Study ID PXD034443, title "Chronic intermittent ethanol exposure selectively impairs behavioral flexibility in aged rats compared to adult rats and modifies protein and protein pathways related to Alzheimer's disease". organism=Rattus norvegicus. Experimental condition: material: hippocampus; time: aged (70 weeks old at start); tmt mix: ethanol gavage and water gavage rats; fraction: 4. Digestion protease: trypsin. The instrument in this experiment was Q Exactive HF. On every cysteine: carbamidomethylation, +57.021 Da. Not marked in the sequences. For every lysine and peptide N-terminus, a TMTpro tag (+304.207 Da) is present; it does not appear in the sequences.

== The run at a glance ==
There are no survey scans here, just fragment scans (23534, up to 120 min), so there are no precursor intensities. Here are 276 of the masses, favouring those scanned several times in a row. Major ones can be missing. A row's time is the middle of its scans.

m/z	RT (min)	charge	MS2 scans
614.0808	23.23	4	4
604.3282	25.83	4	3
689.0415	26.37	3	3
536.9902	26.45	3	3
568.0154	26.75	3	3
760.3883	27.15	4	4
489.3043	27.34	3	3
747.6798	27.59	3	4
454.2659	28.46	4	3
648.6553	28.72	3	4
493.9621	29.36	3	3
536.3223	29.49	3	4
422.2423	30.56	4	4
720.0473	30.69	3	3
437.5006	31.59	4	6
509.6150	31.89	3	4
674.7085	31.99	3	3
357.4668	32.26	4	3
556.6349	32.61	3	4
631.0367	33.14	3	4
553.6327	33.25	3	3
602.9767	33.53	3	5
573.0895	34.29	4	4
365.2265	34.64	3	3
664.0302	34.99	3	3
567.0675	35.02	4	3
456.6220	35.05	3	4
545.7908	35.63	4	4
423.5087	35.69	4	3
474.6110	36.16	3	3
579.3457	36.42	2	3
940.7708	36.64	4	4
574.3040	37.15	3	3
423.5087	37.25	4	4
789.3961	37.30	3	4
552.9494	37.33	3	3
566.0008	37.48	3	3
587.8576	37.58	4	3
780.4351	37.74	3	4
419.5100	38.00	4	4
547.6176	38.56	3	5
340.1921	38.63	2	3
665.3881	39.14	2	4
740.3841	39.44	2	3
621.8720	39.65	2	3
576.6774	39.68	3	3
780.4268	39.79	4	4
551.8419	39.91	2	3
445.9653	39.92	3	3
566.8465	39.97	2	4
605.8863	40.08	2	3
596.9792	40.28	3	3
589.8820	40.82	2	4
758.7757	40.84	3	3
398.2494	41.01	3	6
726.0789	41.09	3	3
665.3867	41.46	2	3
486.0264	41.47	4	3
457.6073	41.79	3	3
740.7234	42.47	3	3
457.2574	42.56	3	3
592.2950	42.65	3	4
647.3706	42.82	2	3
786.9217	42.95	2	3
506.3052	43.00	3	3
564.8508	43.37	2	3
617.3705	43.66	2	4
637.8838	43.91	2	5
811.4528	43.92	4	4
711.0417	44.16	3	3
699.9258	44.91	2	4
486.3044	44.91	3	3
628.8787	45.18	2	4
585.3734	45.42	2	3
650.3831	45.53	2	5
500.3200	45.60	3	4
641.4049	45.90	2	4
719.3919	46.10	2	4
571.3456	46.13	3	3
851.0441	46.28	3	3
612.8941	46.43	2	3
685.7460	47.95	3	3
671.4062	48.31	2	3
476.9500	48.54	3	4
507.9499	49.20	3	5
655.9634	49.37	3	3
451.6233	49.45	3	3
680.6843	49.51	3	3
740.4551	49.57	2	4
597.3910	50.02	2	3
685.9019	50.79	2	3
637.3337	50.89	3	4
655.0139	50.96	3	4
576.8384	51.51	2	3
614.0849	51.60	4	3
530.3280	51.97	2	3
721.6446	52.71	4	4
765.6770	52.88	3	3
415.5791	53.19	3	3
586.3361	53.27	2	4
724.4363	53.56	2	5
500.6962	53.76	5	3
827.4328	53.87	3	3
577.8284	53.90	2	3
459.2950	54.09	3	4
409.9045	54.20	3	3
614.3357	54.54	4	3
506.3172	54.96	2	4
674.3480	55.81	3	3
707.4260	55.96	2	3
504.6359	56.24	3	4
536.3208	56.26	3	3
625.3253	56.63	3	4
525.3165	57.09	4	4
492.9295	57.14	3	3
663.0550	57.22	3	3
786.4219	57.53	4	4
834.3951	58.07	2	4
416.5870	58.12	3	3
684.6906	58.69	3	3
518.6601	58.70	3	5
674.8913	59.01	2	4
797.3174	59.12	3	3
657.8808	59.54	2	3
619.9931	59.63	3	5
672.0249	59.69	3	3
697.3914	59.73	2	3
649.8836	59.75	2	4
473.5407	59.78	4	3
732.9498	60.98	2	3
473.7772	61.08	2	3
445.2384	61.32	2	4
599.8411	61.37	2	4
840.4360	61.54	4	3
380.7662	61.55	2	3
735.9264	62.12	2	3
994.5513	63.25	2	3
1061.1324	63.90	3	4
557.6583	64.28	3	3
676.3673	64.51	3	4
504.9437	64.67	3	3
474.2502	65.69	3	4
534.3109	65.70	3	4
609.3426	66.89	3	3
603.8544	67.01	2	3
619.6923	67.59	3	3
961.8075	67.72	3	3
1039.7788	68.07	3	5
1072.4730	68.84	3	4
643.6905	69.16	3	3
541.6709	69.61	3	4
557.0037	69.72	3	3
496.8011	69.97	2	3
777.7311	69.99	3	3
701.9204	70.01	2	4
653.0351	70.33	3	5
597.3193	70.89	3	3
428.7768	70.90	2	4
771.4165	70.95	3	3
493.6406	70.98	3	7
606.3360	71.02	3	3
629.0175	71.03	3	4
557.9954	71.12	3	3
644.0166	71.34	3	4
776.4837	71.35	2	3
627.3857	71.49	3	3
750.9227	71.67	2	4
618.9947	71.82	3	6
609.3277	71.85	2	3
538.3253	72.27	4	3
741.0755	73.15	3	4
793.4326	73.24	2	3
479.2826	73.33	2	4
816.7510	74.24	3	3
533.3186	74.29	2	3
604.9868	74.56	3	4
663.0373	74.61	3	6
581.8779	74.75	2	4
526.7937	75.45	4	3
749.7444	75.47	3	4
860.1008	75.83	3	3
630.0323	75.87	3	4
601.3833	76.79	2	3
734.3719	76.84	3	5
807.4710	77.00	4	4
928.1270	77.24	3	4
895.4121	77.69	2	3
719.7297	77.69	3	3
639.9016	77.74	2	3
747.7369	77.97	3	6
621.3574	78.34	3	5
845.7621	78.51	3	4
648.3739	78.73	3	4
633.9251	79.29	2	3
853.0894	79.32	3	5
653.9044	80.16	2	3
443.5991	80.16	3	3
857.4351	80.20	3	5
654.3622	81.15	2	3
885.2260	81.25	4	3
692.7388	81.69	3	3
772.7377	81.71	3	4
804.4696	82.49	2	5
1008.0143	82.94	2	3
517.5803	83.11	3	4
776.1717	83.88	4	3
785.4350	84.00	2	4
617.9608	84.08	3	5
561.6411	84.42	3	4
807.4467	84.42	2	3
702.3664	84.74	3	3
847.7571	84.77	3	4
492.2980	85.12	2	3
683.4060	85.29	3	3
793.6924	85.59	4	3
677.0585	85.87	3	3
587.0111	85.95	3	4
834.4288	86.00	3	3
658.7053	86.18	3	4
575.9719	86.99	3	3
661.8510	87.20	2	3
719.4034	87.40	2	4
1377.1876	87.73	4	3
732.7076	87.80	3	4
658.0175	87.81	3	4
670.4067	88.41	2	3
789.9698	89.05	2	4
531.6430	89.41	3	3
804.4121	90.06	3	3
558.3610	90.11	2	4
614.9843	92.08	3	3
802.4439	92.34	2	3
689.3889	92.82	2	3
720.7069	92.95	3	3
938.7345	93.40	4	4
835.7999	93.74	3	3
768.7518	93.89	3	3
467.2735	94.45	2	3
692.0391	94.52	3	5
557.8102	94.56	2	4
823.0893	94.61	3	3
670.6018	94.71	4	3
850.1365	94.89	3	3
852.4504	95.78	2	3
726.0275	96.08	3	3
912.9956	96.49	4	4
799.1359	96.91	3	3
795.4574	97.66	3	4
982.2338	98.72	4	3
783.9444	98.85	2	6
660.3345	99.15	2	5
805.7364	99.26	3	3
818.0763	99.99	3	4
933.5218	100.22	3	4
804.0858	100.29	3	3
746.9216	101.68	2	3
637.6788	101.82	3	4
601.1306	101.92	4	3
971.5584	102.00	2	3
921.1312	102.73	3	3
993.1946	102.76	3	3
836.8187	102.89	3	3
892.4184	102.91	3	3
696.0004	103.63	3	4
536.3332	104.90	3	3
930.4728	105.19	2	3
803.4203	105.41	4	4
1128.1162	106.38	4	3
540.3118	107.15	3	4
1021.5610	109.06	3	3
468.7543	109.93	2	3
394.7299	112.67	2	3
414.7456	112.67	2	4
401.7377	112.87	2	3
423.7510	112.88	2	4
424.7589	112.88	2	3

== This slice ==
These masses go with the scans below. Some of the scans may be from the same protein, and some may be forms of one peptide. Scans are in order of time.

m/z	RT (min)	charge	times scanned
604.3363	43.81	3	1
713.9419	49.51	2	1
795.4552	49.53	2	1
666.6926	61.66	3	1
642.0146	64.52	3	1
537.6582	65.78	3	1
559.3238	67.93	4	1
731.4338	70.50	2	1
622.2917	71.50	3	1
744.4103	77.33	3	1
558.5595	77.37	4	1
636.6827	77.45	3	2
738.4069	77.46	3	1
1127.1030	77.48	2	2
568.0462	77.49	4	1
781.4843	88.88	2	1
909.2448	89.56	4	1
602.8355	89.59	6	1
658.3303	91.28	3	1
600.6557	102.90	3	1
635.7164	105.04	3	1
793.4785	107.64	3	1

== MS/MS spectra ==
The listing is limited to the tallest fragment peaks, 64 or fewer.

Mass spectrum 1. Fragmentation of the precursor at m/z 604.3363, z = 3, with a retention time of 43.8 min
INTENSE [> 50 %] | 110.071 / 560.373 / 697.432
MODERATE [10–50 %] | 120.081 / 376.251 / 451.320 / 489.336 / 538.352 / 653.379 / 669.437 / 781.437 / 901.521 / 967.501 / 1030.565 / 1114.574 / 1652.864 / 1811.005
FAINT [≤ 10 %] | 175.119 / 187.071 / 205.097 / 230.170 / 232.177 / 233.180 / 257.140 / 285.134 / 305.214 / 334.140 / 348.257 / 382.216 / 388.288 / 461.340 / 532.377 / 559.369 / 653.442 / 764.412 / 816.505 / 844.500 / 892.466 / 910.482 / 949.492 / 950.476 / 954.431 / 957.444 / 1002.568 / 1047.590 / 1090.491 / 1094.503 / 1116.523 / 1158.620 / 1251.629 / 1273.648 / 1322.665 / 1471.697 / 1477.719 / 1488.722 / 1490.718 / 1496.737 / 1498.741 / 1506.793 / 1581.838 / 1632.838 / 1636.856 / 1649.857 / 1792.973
Proposed sequence: ALAHFGEQDSK (0.99)
Ion assignments:
ion	m/z
b3	560.373
Imm-H	110.071
b4	697.432
precursor	1811.005
b2	489.336
y2	538.352
y6	967.501
y3	653.379
a4	669.437
b6	901.521
Imm-F	120.081
y1	451.320
b7	1030.565
b1	376.251
y7	1114.574
y4	781.437
b9	1273.648
y4-NH3	764.412
b5	844.500
y8	1251.629
a3	532.377
a7	1002.568
cleaved tag	305.214
y5	910.482
a5	816.505
b8	1158.620
int HF	285.134
int FG	205.097
a2	461.340
y6-NH3	950.476
y9	1322.665
a1	348.257
int HF-CO	257.140
y6-H2O	949.492
y4-H2O²⁺	382.216
int FGE	334.140
y5-H2O	892.466
int GE	187.071

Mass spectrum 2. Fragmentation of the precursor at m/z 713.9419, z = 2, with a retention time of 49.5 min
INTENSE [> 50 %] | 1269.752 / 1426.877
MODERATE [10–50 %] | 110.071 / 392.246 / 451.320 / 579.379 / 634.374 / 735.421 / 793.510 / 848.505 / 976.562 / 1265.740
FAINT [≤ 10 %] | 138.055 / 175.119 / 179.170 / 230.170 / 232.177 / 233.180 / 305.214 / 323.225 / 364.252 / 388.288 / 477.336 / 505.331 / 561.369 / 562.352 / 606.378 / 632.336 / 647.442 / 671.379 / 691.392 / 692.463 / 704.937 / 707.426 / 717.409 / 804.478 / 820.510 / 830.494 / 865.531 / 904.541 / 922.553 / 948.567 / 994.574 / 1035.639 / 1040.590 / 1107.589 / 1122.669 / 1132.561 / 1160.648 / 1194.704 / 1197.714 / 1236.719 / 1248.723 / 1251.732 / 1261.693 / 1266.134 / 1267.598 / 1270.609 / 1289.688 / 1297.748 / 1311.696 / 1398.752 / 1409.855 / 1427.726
Proposed sequence: SIETIQK (0.99)
Ion assignments:
ion	m/z
precursor	1426.877
b4	735.421
b3	634.374
y2	579.379
b5	848.505
y1	451.320
b6	976.562
b1	392.246
y4	793.510
y5	922.553
cleaved tag	305.214
y3	692.463
b2	505.331
b5-H2O	830.494
y6	1035.639
a5	820.510
precursor-H2O²⁺	704.937
b4-H2O	717.409
y2-NH3	562.352
a2	477.336
a3	606.378
a6	948.567
a4	707.426
a1	364.252
y5-H2O	904.541
y2-H2O	561.369

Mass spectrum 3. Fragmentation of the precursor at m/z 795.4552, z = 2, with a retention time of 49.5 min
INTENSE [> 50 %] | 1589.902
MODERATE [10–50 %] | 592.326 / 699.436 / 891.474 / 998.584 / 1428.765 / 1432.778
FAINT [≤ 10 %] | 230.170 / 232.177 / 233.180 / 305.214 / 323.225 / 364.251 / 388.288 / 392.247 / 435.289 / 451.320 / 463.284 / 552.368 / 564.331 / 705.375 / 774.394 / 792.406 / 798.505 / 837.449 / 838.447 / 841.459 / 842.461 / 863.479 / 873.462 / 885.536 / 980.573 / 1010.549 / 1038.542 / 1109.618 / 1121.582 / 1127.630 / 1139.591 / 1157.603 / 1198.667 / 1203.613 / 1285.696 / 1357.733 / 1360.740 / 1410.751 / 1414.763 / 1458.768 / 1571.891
Proposed sequence: SAEP[+15.9949]SVFTK (0.90)
Ion assignments:
ion	m/z
precursor	1589.902
y6	998.584
b3	592.326
y3	699.436
b6	891.474
b7	1038.542
y2	552.368
y1	451.320
b1	392.247
b5	792.406
b2	463.284
cleaved tag	305.214
a3	564.331
y8	1198.667
b8	1139.591
a6	863.479
y7	1127.630
y4	798.505
b6-H2O	873.462
y5	885.536
b5-H2O	774.394
a2	435.289
a7	1010.549
b8-H2O	1121.582
y7-H2O	1109.618
b4	705.375
y6-H2O	980.573
a1	364.251

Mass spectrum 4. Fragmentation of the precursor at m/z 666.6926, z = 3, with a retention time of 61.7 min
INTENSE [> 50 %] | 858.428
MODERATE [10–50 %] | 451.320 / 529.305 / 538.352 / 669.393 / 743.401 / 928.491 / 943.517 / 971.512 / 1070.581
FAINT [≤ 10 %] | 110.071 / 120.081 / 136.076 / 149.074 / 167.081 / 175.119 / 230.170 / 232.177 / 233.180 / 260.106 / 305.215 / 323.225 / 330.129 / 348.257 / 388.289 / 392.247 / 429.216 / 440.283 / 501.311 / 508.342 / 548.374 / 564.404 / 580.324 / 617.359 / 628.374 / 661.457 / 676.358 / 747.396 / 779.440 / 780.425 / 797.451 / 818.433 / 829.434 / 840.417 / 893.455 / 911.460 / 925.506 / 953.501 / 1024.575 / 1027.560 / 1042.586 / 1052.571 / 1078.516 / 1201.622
Proposed sequence: SHVDDLVMQMSK (0.99)
Ion assignments:
ion	m/z
b5	858.428
b6	971.512
y2	538.352
a6	943.517
y3	669.393
b7	1070.581
b2	529.305
y1	451.320
b4	743.401
y5	928.491
y4	797.451
y4-NH3	780.425
b3	628.374
a7	1042.586
Imm-H	110.071
cleaved tag	305.215
a2	501.311
int MQ	260.106
y4-H2O	779.440
b8	1201.622
b5-H2O	840.417
b1	392.247
int VDD	330.129
y6	1027.560
b6-H2O	953.501
b7-H2O	1052.571
y5-NH3	911.460

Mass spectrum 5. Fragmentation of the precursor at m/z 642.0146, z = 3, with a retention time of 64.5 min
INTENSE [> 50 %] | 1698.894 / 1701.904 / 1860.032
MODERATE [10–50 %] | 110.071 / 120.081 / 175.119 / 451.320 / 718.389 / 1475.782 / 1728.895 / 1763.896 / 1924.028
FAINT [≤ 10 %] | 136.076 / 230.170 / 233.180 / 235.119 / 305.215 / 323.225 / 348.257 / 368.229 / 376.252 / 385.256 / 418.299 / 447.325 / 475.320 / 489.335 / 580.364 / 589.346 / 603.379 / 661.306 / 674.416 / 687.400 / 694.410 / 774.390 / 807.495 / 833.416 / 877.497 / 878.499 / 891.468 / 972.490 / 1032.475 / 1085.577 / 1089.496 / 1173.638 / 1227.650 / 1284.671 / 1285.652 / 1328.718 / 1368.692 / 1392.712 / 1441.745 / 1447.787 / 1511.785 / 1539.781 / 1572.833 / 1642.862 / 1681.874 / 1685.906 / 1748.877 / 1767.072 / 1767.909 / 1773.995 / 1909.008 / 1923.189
Proposed sequence: AVM[+15.9949]EALRDEGFPIR (0.99)
Ion assignments:
ion	m/z
precursor	1924.028
y1	175.119
b11-CH4SO	1475.782
Imm-F	120.081
y6	718.389
y10	1173.638
y5	589.346
b11	1539.781
a2	447.325
cleaved tag	305.215
y11-H2O	1284.671
y7	833.416
y8-NH3	972.490
y3-NH3	368.229
b2	475.320
b12-CH4SO	1572.833
a1	348.257
a11	1511.785
y9-NH3	1085.577
b4-CH4SO	687.400
b10	1392.712
b1	376.252
y3	385.256
y11-NH3	1285.652
b10-CH4SO	1328.718

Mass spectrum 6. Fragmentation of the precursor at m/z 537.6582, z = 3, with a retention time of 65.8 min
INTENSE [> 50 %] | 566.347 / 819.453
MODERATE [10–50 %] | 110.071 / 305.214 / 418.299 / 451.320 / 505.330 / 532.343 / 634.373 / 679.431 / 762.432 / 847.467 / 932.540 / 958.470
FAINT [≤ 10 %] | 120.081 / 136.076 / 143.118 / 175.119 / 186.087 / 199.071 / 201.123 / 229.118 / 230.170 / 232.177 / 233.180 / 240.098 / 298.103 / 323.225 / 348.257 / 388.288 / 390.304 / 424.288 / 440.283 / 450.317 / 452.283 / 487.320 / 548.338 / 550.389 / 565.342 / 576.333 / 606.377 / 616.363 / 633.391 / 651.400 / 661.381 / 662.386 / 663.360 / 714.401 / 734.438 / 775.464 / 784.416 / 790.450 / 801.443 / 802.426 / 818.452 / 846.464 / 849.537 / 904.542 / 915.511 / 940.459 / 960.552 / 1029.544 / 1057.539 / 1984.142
Proposed sequence: LSEQGILDK (0.99)
Ion assignments:
ion	m/z
b5	819.453
y2	566.347
y1	451.320
y3	679.431
b1	418.299
b3	634.373
b4	762.432
b2	505.330
cleaved tag	305.214
b6	932.540
b3-H2O	616.363
b2-H2O	487.320
a3	606.377
a1	390.304
a6	904.542
b5-NH3	802.426
y5	849.537
a4	734.438
b5-H2O	801.443
int QG	186.087
y2-H2O	548.338
int LD-CO	201.123
b6-NH3	915.511
int LD	229.118

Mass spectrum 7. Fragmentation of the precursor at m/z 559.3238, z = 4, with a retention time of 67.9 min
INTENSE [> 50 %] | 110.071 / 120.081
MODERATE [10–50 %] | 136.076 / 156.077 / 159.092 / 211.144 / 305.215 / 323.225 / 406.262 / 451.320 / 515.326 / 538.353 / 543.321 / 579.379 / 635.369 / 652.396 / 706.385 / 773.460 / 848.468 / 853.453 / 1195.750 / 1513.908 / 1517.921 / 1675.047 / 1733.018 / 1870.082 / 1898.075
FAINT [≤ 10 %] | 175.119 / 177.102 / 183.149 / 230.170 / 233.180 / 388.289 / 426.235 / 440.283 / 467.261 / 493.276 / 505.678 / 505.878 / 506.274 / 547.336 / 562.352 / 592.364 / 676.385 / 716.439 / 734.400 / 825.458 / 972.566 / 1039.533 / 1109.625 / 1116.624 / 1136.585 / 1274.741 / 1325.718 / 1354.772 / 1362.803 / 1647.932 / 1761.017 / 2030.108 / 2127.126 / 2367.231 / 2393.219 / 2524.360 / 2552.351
Proposed sequence: THYFWPLLVGHQK (0.99)
Ion assignments:
ion	m/z
Imm-F	120.081
Imm-H	110.071
b2	543.321
Imm-Y	136.076
y1	451.320
b3	706.385
cleaved tag	305.215
Imm-W	159.092
a2	515.326
y4	773.460
b4	853.453
y2	579.379
y8	1195.750
b1	406.262
int PL	211.144
a4	825.458
int PL-CO	183.149
b6	1136.585
b5	1039.533
y3	716.439
y2-NH3	562.352

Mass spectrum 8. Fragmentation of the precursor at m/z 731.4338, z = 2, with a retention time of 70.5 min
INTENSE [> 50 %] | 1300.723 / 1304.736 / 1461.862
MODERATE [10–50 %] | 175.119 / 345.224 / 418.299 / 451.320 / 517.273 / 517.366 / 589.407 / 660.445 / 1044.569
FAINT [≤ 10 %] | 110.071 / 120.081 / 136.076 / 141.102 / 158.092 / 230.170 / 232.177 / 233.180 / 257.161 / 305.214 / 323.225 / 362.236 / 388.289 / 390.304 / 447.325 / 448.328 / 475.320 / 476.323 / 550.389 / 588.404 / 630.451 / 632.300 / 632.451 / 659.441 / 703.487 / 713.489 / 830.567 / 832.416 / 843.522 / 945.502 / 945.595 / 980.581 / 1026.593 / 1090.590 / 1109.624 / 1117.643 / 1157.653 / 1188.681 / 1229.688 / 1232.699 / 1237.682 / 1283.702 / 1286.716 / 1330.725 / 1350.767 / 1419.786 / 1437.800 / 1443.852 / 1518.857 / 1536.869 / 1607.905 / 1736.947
Proposed sequence: IVLTVDGDAVR (0.99)
Ion assignments:
ion	m/z
precursor	1461.862
y5	517.273
y3	345.224
b1	418.299
y10	1044.569
y1	175.119
b2	517.366
cleaved tag	305.214
b3	630.451
y9	945.502
a1	390.304
b6	945.595
b8	1117.643
y8	832.416
b4-H2O	713.489
b9	1188.681
y6	632.300
y1-NH3	158.092
b5	830.567
y2-NH3	257.161

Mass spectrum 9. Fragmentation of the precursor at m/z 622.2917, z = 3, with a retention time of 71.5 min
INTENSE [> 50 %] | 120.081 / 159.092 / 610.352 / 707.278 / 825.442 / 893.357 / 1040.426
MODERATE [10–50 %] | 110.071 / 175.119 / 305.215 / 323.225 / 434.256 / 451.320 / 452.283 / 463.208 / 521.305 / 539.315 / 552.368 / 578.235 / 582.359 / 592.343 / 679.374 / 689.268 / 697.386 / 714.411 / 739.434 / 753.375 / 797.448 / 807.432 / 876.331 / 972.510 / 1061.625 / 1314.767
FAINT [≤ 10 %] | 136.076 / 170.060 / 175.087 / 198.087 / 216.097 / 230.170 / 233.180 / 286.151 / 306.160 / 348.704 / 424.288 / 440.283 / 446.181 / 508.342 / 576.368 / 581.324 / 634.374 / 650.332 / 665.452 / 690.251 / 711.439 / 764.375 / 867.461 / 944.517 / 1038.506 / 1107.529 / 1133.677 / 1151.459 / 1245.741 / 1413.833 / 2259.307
Proposed sequence: FSASQFWEDCQR (0.99)
Ion assignments:
ion	m/z
Imm-F	120.081
y6	893.357
y5	707.278
Imm-W	159.092
b3	610.352
b5	825.442
y7	1040.426
y4	578.235
b2	539.315
b4-H2O	679.374
y3	463.208
b4	697.386
b1	452.283
b2-H2O	521.305
b5-H2O	807.432
y1	175.119
b6	972.510
a5	797.448
b3-H2O	592.343
y6-NH3	876.331
cleaved tag	305.215
y5-H2O	689.268
a3	582.359
a6	944.517
y8-NH3	1151.459
int SQ	216.097
y2-NH3	286.151
y3-NH3	446.181
a1	424.288
y5-NH3	690.251
int SQ-H2O	198.087

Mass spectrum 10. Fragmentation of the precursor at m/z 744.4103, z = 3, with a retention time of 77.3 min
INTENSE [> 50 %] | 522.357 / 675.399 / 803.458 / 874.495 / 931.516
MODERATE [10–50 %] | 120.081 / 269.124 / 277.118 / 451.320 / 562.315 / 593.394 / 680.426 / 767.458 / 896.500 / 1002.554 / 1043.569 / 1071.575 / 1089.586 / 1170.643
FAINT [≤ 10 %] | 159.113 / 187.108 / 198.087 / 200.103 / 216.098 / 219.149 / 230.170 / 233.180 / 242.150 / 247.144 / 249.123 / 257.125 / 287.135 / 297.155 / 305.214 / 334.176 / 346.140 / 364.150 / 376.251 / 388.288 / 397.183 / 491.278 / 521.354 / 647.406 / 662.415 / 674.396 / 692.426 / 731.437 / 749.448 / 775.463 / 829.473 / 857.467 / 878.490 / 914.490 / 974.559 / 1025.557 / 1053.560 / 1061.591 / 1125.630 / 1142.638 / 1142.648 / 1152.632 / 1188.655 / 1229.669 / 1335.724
Proposed sequence: ADALQAGASVFESSAAK (0.99)
Ion assignments:
ion	m/z
b5	803.458
b4	675.399
b6	874.495
b7	931.516
y2	522.357
b9-H2O	1071.575
y1	451.320
b3	562.315
b8	1002.554
y5	767.458
y3	593.394
y7	1043.569
y4	680.426
b9	1089.586
b10-H2O	1170.643
y6	896.500
Imm-F	120.081
int FE	277.118
b2	491.278
b10	1188.655
b7-NH3	914.490
int FE-CO	249.123
int QA	200.103
y6-H2O	878.490
int GAS-H2O	198.087
a5	775.463
b6-NH3	857.467
y7-H2O	1025.557
cleaved tag	305.214
a4	647.406
int QAG	257.125
int FES	364.150
y5-H2O	749.448
y8	1142.638
int FES-H2O	346.140
a8	974.559
b1	376.251
b11	1335.724
int VF	247.144
int VF-CO	219.149
int SV-CO	159.113
int AGAS	287.135
int LQ	242.150
a9	1061.591
y9	1229.669
int SVF	334.176
y4-H2O	662.415
int SV	187.108
int GAS	216.098

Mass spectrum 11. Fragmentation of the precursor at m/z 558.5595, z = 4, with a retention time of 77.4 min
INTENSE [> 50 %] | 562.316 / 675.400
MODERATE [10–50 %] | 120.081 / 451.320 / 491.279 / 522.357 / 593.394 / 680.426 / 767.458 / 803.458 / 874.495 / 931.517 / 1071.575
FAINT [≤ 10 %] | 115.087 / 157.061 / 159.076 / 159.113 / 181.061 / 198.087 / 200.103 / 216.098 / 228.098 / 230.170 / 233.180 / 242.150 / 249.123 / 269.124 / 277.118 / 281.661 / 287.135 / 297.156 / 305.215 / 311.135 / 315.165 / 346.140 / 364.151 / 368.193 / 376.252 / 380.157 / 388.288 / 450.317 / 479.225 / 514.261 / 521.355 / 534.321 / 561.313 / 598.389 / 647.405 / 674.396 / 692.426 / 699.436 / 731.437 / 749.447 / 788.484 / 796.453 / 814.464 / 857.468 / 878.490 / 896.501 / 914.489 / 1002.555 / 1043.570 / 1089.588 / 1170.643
Same neutral mass as scan 10, at another charge and at about the same time. The peaks in common include scan 10's b9, y1, y2, y3, y4, y5, y6 and y7.
Proposed sequence: ADALQAGASVFESSAAK (0.99)
Ion assignments:
ion	m/z
b3	562.316
b4	675.400
y2	522.357
y1	451.320
b5	803.458
b2	491.279
Imm-F	120.081
y3	593.394
b6	874.495
b7	931.517
y5	767.458
b9-H2O	1071.575
y4	680.426
int FE	277.118
y6	896.501
a4	647.405
y7	1043.570
b8	1002.555
a3	534.321
b9	1089.588
cleaved tag	305.215
int QA	200.103
int GAS-H2O	198.087
int AS	159.076
b10-H2O	1170.643
int FE-CO	249.123
int FES-H2O	346.140
b1	376.252
int LQ	242.150
int GAS	216.098
b7-NH3	914.489
y6-H2O	878.490
y5-H2O	749.447
int GASV	315.165
int FES	364.151
b6-NH3	857.468
int AGAS	287.135

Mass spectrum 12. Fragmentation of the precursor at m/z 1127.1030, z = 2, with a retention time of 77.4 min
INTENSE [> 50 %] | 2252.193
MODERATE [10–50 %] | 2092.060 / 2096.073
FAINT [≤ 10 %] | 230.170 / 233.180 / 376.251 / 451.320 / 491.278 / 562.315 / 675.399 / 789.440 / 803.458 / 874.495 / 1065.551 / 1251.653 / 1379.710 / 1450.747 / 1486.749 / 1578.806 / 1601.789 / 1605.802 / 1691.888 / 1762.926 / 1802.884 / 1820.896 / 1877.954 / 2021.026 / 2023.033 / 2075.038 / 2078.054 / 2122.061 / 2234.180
Relative to scan 10, this peptide measures about 21.98 Da heavier. Shared peaks include that scan's b1, b2, b3, b4, b5, b6 and y1. Moved by the same mass: scan 10's y7 to 1065.551, y9 to 1251.653.
Proposed sequence: ADALQAGASVFESSAAK + a sodium ion in place of a proton (+21.982 Da) (site open) (0.90)
Ion assignments:
ion	m/z
y15	1762.926
y12	1450.747
b2	491.278
y11	1379.710
y13	1578.806
b5	803.458
b4	675.399
y16	1877.954
b3	562.315
y1	451.320
y14	1691.888
b12	1486.749
b6	874.495
b1	376.251
y9	1251.653
b16	1802.884
y7	1065.551

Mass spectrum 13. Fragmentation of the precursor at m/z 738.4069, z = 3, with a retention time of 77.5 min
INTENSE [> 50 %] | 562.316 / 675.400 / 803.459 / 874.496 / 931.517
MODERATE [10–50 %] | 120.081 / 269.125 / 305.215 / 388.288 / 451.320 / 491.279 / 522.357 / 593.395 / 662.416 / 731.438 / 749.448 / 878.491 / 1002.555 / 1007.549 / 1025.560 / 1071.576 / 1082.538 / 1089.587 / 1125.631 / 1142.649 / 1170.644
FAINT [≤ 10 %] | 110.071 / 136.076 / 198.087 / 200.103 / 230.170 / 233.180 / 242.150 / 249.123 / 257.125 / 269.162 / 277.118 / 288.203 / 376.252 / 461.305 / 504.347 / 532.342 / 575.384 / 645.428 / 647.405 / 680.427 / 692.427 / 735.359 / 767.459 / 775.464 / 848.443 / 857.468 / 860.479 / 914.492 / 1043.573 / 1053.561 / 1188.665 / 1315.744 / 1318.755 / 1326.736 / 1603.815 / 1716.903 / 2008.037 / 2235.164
Against scan 11, this peptide measures about 18.01 Da lighter. Shared peaks include scan 11's b6, b7, b8, b9, y1, y2, y3 and y4. Moved by the same mass: scan 11's y5 to 749.448, y6 to 878.491, y7 to 1025.560.
Proposed sequence: ADALQAGASVFES[-18.0106]SAAK (0.50) / ADALQAGASVFESS[-18.0106]AAK (0.35)
The peaks do not settle the modification site.
Ion assignments (best match):
ion	m/z
b4	675.400
b5	803.459
b6	874.496
b7	931.517
b3	562.316
b9-H2O	1071.576
cleaved tag	305.215
y1	451.320
b8	1002.555
Imm-F	120.081
y2	522.357
y5	749.448
y5-H2O	731.438
b9	1089.587
y7	1025.560
y6	878.491
y4-H2O	662.416
b2	491.279
b10-H2O	1170.644
y7-H2O	1007.549
y3	593.395
y2-H2O	504.347
int FE	277.118
y3-H2O	575.384
y6-H2O	860.479
a4	647.405
y4	680.427
int QA	200.103
b10	1188.665
b7-NH3	914.492
b1	376.252
int QAG	257.125
a5	775.464
int FE-CO	249.123
b6-NH3	857.468
int LQ	242.150

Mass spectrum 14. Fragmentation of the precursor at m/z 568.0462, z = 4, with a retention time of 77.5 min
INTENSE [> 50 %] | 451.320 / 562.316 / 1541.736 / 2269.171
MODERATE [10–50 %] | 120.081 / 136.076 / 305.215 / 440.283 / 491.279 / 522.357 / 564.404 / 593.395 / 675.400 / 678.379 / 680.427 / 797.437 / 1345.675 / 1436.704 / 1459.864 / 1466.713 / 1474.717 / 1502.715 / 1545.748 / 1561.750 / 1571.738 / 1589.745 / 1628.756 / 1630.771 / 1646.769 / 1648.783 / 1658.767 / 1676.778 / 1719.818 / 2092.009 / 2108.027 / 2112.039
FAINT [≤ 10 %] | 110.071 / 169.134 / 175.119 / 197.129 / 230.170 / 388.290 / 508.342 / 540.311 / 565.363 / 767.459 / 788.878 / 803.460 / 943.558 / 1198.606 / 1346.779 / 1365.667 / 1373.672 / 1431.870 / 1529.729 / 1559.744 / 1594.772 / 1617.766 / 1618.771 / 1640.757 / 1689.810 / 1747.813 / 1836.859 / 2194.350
Compared with scan 10, this peptide measures about 37.95 Da heavier. Shared peaks include that scan's b3, b4, b5, y1, y2, y3, y4 and y5.
Proposed sequence: ADALQAGASVFESSAAK plus a calcium ion in place of two protons (+37.947 Da), site not determined (0.90)
Ion assignments:
ion	m/z
precursor	2269.171
y1	451.320
b3	562.316
a14	1648.783
y2	522.357
b2	491.279
b4	675.400
b12	1502.715
a13	1561.750
b13-H2O	1571.738
a12	1474.717
Imm-F	120.081
y12	1466.713
b14-H2O	1658.767
y3	593.395
a15	1719.818
cleaved tag	305.215
b14	1676.778
b13	1589.745
y4	680.427
b15	1747.813
y5	767.459
y13	1594.772
y13-H2O²⁺	788.878
b5	803.460

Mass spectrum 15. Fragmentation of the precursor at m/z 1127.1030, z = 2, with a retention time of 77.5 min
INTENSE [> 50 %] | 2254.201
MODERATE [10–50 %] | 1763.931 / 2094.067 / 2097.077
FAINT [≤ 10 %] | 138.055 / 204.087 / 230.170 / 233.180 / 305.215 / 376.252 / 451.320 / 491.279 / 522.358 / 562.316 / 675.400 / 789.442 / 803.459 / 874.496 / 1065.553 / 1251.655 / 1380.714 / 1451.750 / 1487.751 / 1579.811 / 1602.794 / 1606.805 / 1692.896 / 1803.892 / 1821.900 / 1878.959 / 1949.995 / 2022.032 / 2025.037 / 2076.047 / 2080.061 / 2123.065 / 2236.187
Proposed sequence: ADALQAGASVFESSAAK, carrying a sodium ion in place of a proton (+21.982 Da) at an undetermined site (0.40)
Ion assignments:
ion	m/z
b2	491.279
b5	803.459
b4	675.400
b3	562.316
y1	451.320
cleaved tag	305.215
b1	376.252
b6	874.496
y9	1251.655
y7	1065.553
y2	522.358

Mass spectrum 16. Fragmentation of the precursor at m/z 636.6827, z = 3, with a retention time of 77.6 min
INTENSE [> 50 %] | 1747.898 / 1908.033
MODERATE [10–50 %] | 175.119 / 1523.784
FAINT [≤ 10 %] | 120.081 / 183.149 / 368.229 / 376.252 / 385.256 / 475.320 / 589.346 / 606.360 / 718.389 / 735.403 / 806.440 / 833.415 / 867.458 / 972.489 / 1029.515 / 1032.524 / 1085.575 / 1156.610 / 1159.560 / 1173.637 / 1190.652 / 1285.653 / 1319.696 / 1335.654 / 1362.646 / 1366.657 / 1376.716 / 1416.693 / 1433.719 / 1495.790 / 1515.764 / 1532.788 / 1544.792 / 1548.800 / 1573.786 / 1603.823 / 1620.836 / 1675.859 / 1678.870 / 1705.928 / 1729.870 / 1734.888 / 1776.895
Against scan 5, the neutral mass is about 16.00 Da lighter. The peaks in common include scan 5's b1, b2, y1, y3, y5, y6, y7 and y10. Moved by the same mass: that scan's b10 to 1376.716, b11 to 1523.784.
Proposed sequence: AVMEALRDEGFPIR (0.99)
Ion assignments:
ion	m/z
precursor	1908.033
b11	1523.784
y1	175.119
y6	718.389
y10	1173.637
a11	1495.790
y5	589.346
b10	1376.716
y7	833.415
b4	735.403
y8-NH3	972.489
y3-NH3	368.229
y12-NH3	1416.693
b5	806.440
b2	475.320
b12	1620.836
b13²⁺	867.458
y3	385.256
Imm-F	120.081
y10-NH3	1156.610
b3	606.360
y11-NH3	1285.653
b8	1190.652
y13-NH3	1515.764
y9-NH3	1085.575
y13	1532.788
b9	1319.696
b12-NH3	1603.823
b1	376.252
y12	1433.719

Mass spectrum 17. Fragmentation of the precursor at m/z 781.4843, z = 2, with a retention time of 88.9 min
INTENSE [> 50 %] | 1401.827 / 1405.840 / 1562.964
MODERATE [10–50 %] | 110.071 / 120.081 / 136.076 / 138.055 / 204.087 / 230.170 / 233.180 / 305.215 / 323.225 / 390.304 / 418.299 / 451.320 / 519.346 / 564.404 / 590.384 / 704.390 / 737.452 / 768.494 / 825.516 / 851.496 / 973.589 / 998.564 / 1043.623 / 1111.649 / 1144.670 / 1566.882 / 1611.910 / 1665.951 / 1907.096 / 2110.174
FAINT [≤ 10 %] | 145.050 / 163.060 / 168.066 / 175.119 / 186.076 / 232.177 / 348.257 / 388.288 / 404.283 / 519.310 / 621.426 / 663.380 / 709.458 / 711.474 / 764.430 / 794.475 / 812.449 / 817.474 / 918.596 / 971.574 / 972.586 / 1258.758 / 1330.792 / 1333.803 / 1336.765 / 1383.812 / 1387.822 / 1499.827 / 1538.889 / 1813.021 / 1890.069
Proposed sequence: LTAFGGFLK (0.99)
Ion assignments:
ion	m/z
y1	451.320
b1	418.299
y5	825.516
cleaved tag	305.215
b7	998.564
Imm-F	120.081
y8	1144.670
b3	590.384
b2	519.346
y2	564.404
b4	737.452
b8	1111.649
b6	851.496
y7	1043.623
a1	390.304
y4	768.494
b5	794.475
y6	972.586
y3	711.474
a4	709.458

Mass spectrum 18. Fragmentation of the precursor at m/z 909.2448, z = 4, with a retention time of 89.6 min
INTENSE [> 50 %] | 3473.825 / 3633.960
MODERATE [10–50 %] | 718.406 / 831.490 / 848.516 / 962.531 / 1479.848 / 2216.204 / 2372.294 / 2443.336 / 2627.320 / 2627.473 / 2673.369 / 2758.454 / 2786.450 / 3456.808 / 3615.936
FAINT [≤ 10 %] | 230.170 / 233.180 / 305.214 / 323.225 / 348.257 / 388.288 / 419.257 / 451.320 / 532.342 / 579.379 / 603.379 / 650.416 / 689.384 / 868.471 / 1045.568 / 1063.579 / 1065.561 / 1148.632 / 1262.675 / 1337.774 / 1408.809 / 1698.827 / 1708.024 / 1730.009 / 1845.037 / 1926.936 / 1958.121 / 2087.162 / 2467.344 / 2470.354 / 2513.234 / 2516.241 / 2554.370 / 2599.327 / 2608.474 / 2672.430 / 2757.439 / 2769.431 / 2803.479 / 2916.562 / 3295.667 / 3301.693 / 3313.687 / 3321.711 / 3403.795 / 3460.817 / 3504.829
Proposed sequence: NIADLMTQAGVEELDAENKIPTAQK + a sodium ion in place of a proton (+21.982 Da) (site open) (0.90)
Ion assignments:
ion	m/z
precursor	3633.960
y5	848.516
b20	2786.450
b4	718.406
b19	2673.369
b5	831.490
y16	2372.294
y17	2443.336
y14	2216.204
b6	962.531
a20	2758.454
b15	1926.936
b7	1063.579
y1	451.320
y13	2087.162
y19	2672.430
y12	1958.121
b9	1262.675
y21	2916.562
b7-H2O	1045.568
y10	1708.024
y11	1845.037
y3	650.416
b3	603.379
b2	532.342
b1	419.257
y18-NH3	2554.370
cleaved tag	305.214
y20	2803.479
y2	579.379
b20-NH3	2769.431

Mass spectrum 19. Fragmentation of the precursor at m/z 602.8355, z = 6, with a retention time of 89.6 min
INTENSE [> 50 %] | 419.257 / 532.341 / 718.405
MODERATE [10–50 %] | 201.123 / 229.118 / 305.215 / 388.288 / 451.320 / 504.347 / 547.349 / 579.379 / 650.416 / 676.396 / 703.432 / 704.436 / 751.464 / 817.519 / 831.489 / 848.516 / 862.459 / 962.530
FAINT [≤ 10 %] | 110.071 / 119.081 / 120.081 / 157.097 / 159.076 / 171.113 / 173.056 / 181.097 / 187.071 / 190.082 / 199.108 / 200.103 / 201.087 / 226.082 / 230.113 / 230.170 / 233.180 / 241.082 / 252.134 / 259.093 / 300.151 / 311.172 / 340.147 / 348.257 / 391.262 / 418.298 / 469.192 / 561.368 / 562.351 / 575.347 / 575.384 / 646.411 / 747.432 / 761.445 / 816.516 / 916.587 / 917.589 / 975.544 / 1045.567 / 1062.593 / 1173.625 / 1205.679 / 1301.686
Relative to scan 18, the neutral mass is about 21.98 Da lighter. Shared peaks include that scan's b2, b4, b5, b6, y1, y2, y3 and y5.
Proposed sequence: NIADLMTQAGVEELDAENKIPTAQK (0.90)
Ion assignments:
ion	m/z
b4	718.405
b1	419.257
b2	532.341
y5	848.516
cleaved tag	305.215
b5	831.489
y1	451.320
int NK	547.349
a2	504.347
y3	650.416
y2	579.379
b6	962.530
int ENK	676.396
y4	751.464
int DL	229.118
int DL-CO	201.123
y2-NH3	562.351
int AENK	747.432
int PT-H2O	181.097
int TQ	230.113
int PT-CO	171.113
int AD	187.071
int EE	259.093
b7-H2O	1045.567
int AD-CO	159.076
a1	391.262
int PT	199.108
b10-H2O	1301.686
int QA	200.103
y2-H2O	561.368
a3	575.384
int EE-H2O	241.082
int GV	157.097
b8-H2O	1173.625
int AE	201.087

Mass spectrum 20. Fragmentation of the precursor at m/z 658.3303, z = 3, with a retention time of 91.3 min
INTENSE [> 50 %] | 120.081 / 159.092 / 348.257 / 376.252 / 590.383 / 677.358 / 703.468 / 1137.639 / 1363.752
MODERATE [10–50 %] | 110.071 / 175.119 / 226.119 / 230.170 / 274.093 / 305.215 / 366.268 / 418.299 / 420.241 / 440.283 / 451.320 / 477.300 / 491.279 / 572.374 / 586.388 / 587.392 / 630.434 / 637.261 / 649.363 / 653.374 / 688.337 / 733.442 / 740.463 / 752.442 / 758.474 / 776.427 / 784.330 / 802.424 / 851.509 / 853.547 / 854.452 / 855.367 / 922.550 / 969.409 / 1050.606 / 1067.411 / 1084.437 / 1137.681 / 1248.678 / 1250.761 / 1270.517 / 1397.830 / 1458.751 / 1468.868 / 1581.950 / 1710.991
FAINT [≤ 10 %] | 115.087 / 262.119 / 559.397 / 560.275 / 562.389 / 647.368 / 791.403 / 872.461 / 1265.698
Proposed sequence: ATILWDNAFSEMDR (0.99)
Ion assignments:
ion	m/z
Imm-F	120.081
Imm-W	159.092
b4	703.468
a1	348.257
b3	590.383
b1	376.252
y6	784.330
y1	175.119
b2	477.300
y5	637.261
cleaved tag	305.215
y8	969.409
y9	1084.437
y7	855.367
y10	1270.517
y9-NH3	1067.411
b3-H2O	572.374
a3	562.389

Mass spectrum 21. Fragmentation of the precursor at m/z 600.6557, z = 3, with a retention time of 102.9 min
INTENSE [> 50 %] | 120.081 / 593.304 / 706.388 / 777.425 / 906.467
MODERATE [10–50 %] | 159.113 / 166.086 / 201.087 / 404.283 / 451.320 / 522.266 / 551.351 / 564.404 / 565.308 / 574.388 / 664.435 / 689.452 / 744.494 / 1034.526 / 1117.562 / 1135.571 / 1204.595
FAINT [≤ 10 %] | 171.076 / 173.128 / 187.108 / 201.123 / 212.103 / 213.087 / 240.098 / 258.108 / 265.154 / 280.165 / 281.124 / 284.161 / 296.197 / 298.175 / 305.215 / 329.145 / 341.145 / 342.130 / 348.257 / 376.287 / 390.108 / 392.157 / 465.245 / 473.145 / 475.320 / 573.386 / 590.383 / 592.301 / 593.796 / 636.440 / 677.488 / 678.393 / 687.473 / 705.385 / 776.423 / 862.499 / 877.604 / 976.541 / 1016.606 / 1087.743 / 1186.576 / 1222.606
Proposed sequence: CGAIAEQTSILSVF (0.99)
Ion assignments:
ion	m/z
b3	593.304
b4	706.388
b5	777.425
Imm-F	120.081
b6	906.467
y1	166.086
b8	1135.571
b2	522.266
b9-H2O	1204.595
b8-H2O	1117.562
b7	1034.526
int AE	201.087
int SV-CO	159.113
a3	565.308
int SI	201.123
int EQ-H2O	240.098
y2	265.154
int AEQ	329.145
int EQ	258.108
a4	678.393
int SI-CO	173.128
b1	465.245
int SV	187.108
b9	1222.606
cleaved tag	305.215

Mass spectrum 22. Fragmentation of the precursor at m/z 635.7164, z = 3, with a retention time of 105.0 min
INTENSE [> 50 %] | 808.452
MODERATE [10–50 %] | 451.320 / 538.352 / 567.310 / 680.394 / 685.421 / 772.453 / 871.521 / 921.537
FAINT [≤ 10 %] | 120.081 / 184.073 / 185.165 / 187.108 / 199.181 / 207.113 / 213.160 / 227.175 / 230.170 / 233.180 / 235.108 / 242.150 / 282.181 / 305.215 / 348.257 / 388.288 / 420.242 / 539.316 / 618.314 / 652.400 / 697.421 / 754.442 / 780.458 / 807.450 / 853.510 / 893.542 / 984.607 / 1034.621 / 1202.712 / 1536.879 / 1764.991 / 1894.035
Proposed sequence: DFLQIIVSFSK (0.99)
Ion assignments:
ion	m/z
b4	808.452
b5	921.537
b3	680.394
y2	538.352
y4	772.453
b2	567.310
y3	685.421
y1	451.320
y5	871.521
Imm-F	120.081
b6	1034.621
b1	420.242
a4	780.458
int SF-CO	207.113
a5	893.542
y4-H2O	754.442
y6	984.607
a3	652.400
cleaved tag	305.215
b8-H2O	1202.712
int LQ	242.150
int IV-CO	185.165
y5-H2O	853.510
int II-CO	199.181
int II	227.175
int VS	187.108
int SF	235.108
a2	539.316
int IV	213.160

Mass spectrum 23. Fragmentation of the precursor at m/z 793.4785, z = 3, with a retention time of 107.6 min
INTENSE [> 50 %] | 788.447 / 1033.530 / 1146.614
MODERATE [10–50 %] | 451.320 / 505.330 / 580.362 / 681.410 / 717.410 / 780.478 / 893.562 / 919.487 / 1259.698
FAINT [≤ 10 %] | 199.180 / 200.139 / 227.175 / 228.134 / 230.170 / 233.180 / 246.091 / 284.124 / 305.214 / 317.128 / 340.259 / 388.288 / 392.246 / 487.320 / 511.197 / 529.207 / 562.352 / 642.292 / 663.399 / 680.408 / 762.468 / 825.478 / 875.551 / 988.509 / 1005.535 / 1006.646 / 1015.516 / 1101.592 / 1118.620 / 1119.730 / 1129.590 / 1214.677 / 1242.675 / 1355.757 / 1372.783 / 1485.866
Proposed sequence: SIPDAMNLILLLVTEK (0.99)
Ion assignments:
ion	m/z
b8	1146.614
b7	1033.530
b5	788.447
b6	919.487
y3	681.410
b9	1259.698
y4	780.478
y1	451.320
b2	505.330
y2	580.362
y5	893.562
b4	717.410
int PDAMN	529.207
b10	1372.783
y6	1006.646
int MN	246.091
int LI	227.175
y7	1119.730
a8	1118.620
int LI-CO	199.180
y4-H2O	762.468
b9-NH3	1242.675
y2-H2O	562.352
int AMN	317.128
y3-H2O	663.399
b7-H2O	1015.516
int NL-CO	200.139
cleaved tag	305.214
int LIL	340.259
a7	1005.535
b8-NH3	1129.590
b1	392.246
y5-H2O	875.551
int PDAMNL	642.292
int NL	228.134
b2-H2O	487.320
int PDA	284.124
b10-NH3	1355.757
b11	1485.866

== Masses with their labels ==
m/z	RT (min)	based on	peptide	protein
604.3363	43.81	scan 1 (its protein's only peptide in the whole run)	ALAHFGEQDSK	Daam2 (rests on one peptide)
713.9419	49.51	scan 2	SIETIQK	Lrpprc
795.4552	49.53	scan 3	SAEP[+15.9949]SVFTK	Gria3
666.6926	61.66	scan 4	SHVDDLVMQMSK	Lama1
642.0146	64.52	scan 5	AVM[+15.9949]EALRDEGFPIR	Lrpprc
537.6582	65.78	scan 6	LSEQGILDK	a variant or close relative of Gria3
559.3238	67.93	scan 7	THYFWPLLVGHQK	Lrpprc
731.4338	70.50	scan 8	IVLTVDGDAVR	Lama1
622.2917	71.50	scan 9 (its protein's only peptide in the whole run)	FSASQFWEDCQR	Slc27a3 (rests on one peptide)
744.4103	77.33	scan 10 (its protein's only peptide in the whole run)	ADALQAGASVFESSAAK	Vamp1 (rests on one peptide)
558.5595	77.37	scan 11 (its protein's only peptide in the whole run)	ADALQAGASVFESSAAK	Vamp1 (rests on one peptide)
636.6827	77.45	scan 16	AVMEALRDEGFPIR	Lrpprc
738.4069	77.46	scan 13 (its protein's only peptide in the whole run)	ADALQAGASVFES[-18.0106]SAAK (site uncertain)	Vamp1 (rests on one peptide)
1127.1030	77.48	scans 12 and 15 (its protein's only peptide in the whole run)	ADALQAGASVFESSAAK, carrying a sodium ion in place of a proton (+21.982 Da) at an undetermined site	Vamp1 (rests on one peptide)
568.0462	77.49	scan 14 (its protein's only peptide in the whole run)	ADALQAGASVFESSAAK, carrying a calcium ion in place of two protons (+37.947 Da) at an undetermined site	Vamp1 (rests on one peptide)
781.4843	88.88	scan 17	LTAFGGFLK	Lama1
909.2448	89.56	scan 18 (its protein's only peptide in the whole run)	NIADLMTQAGVEELDAENKIPTAQK with a sodium ion in place of a proton (+21.982 Da); the site is not settled	Hsbp1 (rests on one peptide)
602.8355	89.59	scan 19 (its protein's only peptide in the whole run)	NIADLMTQAGVEELDAENKIPTAQK	Hsbp1 (rests on one peptide)
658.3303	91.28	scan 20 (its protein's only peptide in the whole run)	ATILWDNAFSEMDR	Stat6 (rests on one peptide)
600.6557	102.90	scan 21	CGAIAEQTSILSVF	Lrpprc
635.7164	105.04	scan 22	DFLQIIVSFSK	Lrpprc
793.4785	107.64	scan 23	SIPDAMNLILLLVTEK	Lrpprc

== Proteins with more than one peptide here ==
- Scans 2, 5, 7, 16, 21, 22 and 23: 6 peptides of Leucine-rich PPR motif-containing protein, mitochondrial (Lrpprc, Q5SGE0). These scans cover residues 303-313, 333-348, 424-450, 1156-1162 and 1275-1288 of its 1392 residues.
- Scans 3 and 6: 2 peptides of Glutamate receptor 3 (Gria3, P19492) or of its close relatives.
- Scans 4, 8 and 17: 3 peptides of Basement membrane-specific heparan sulfate proteoglycan core protein (Lama1, D4A409). These scans cover residues 587-595, 1857-1868 and 2997-3007 of its 3083 residues.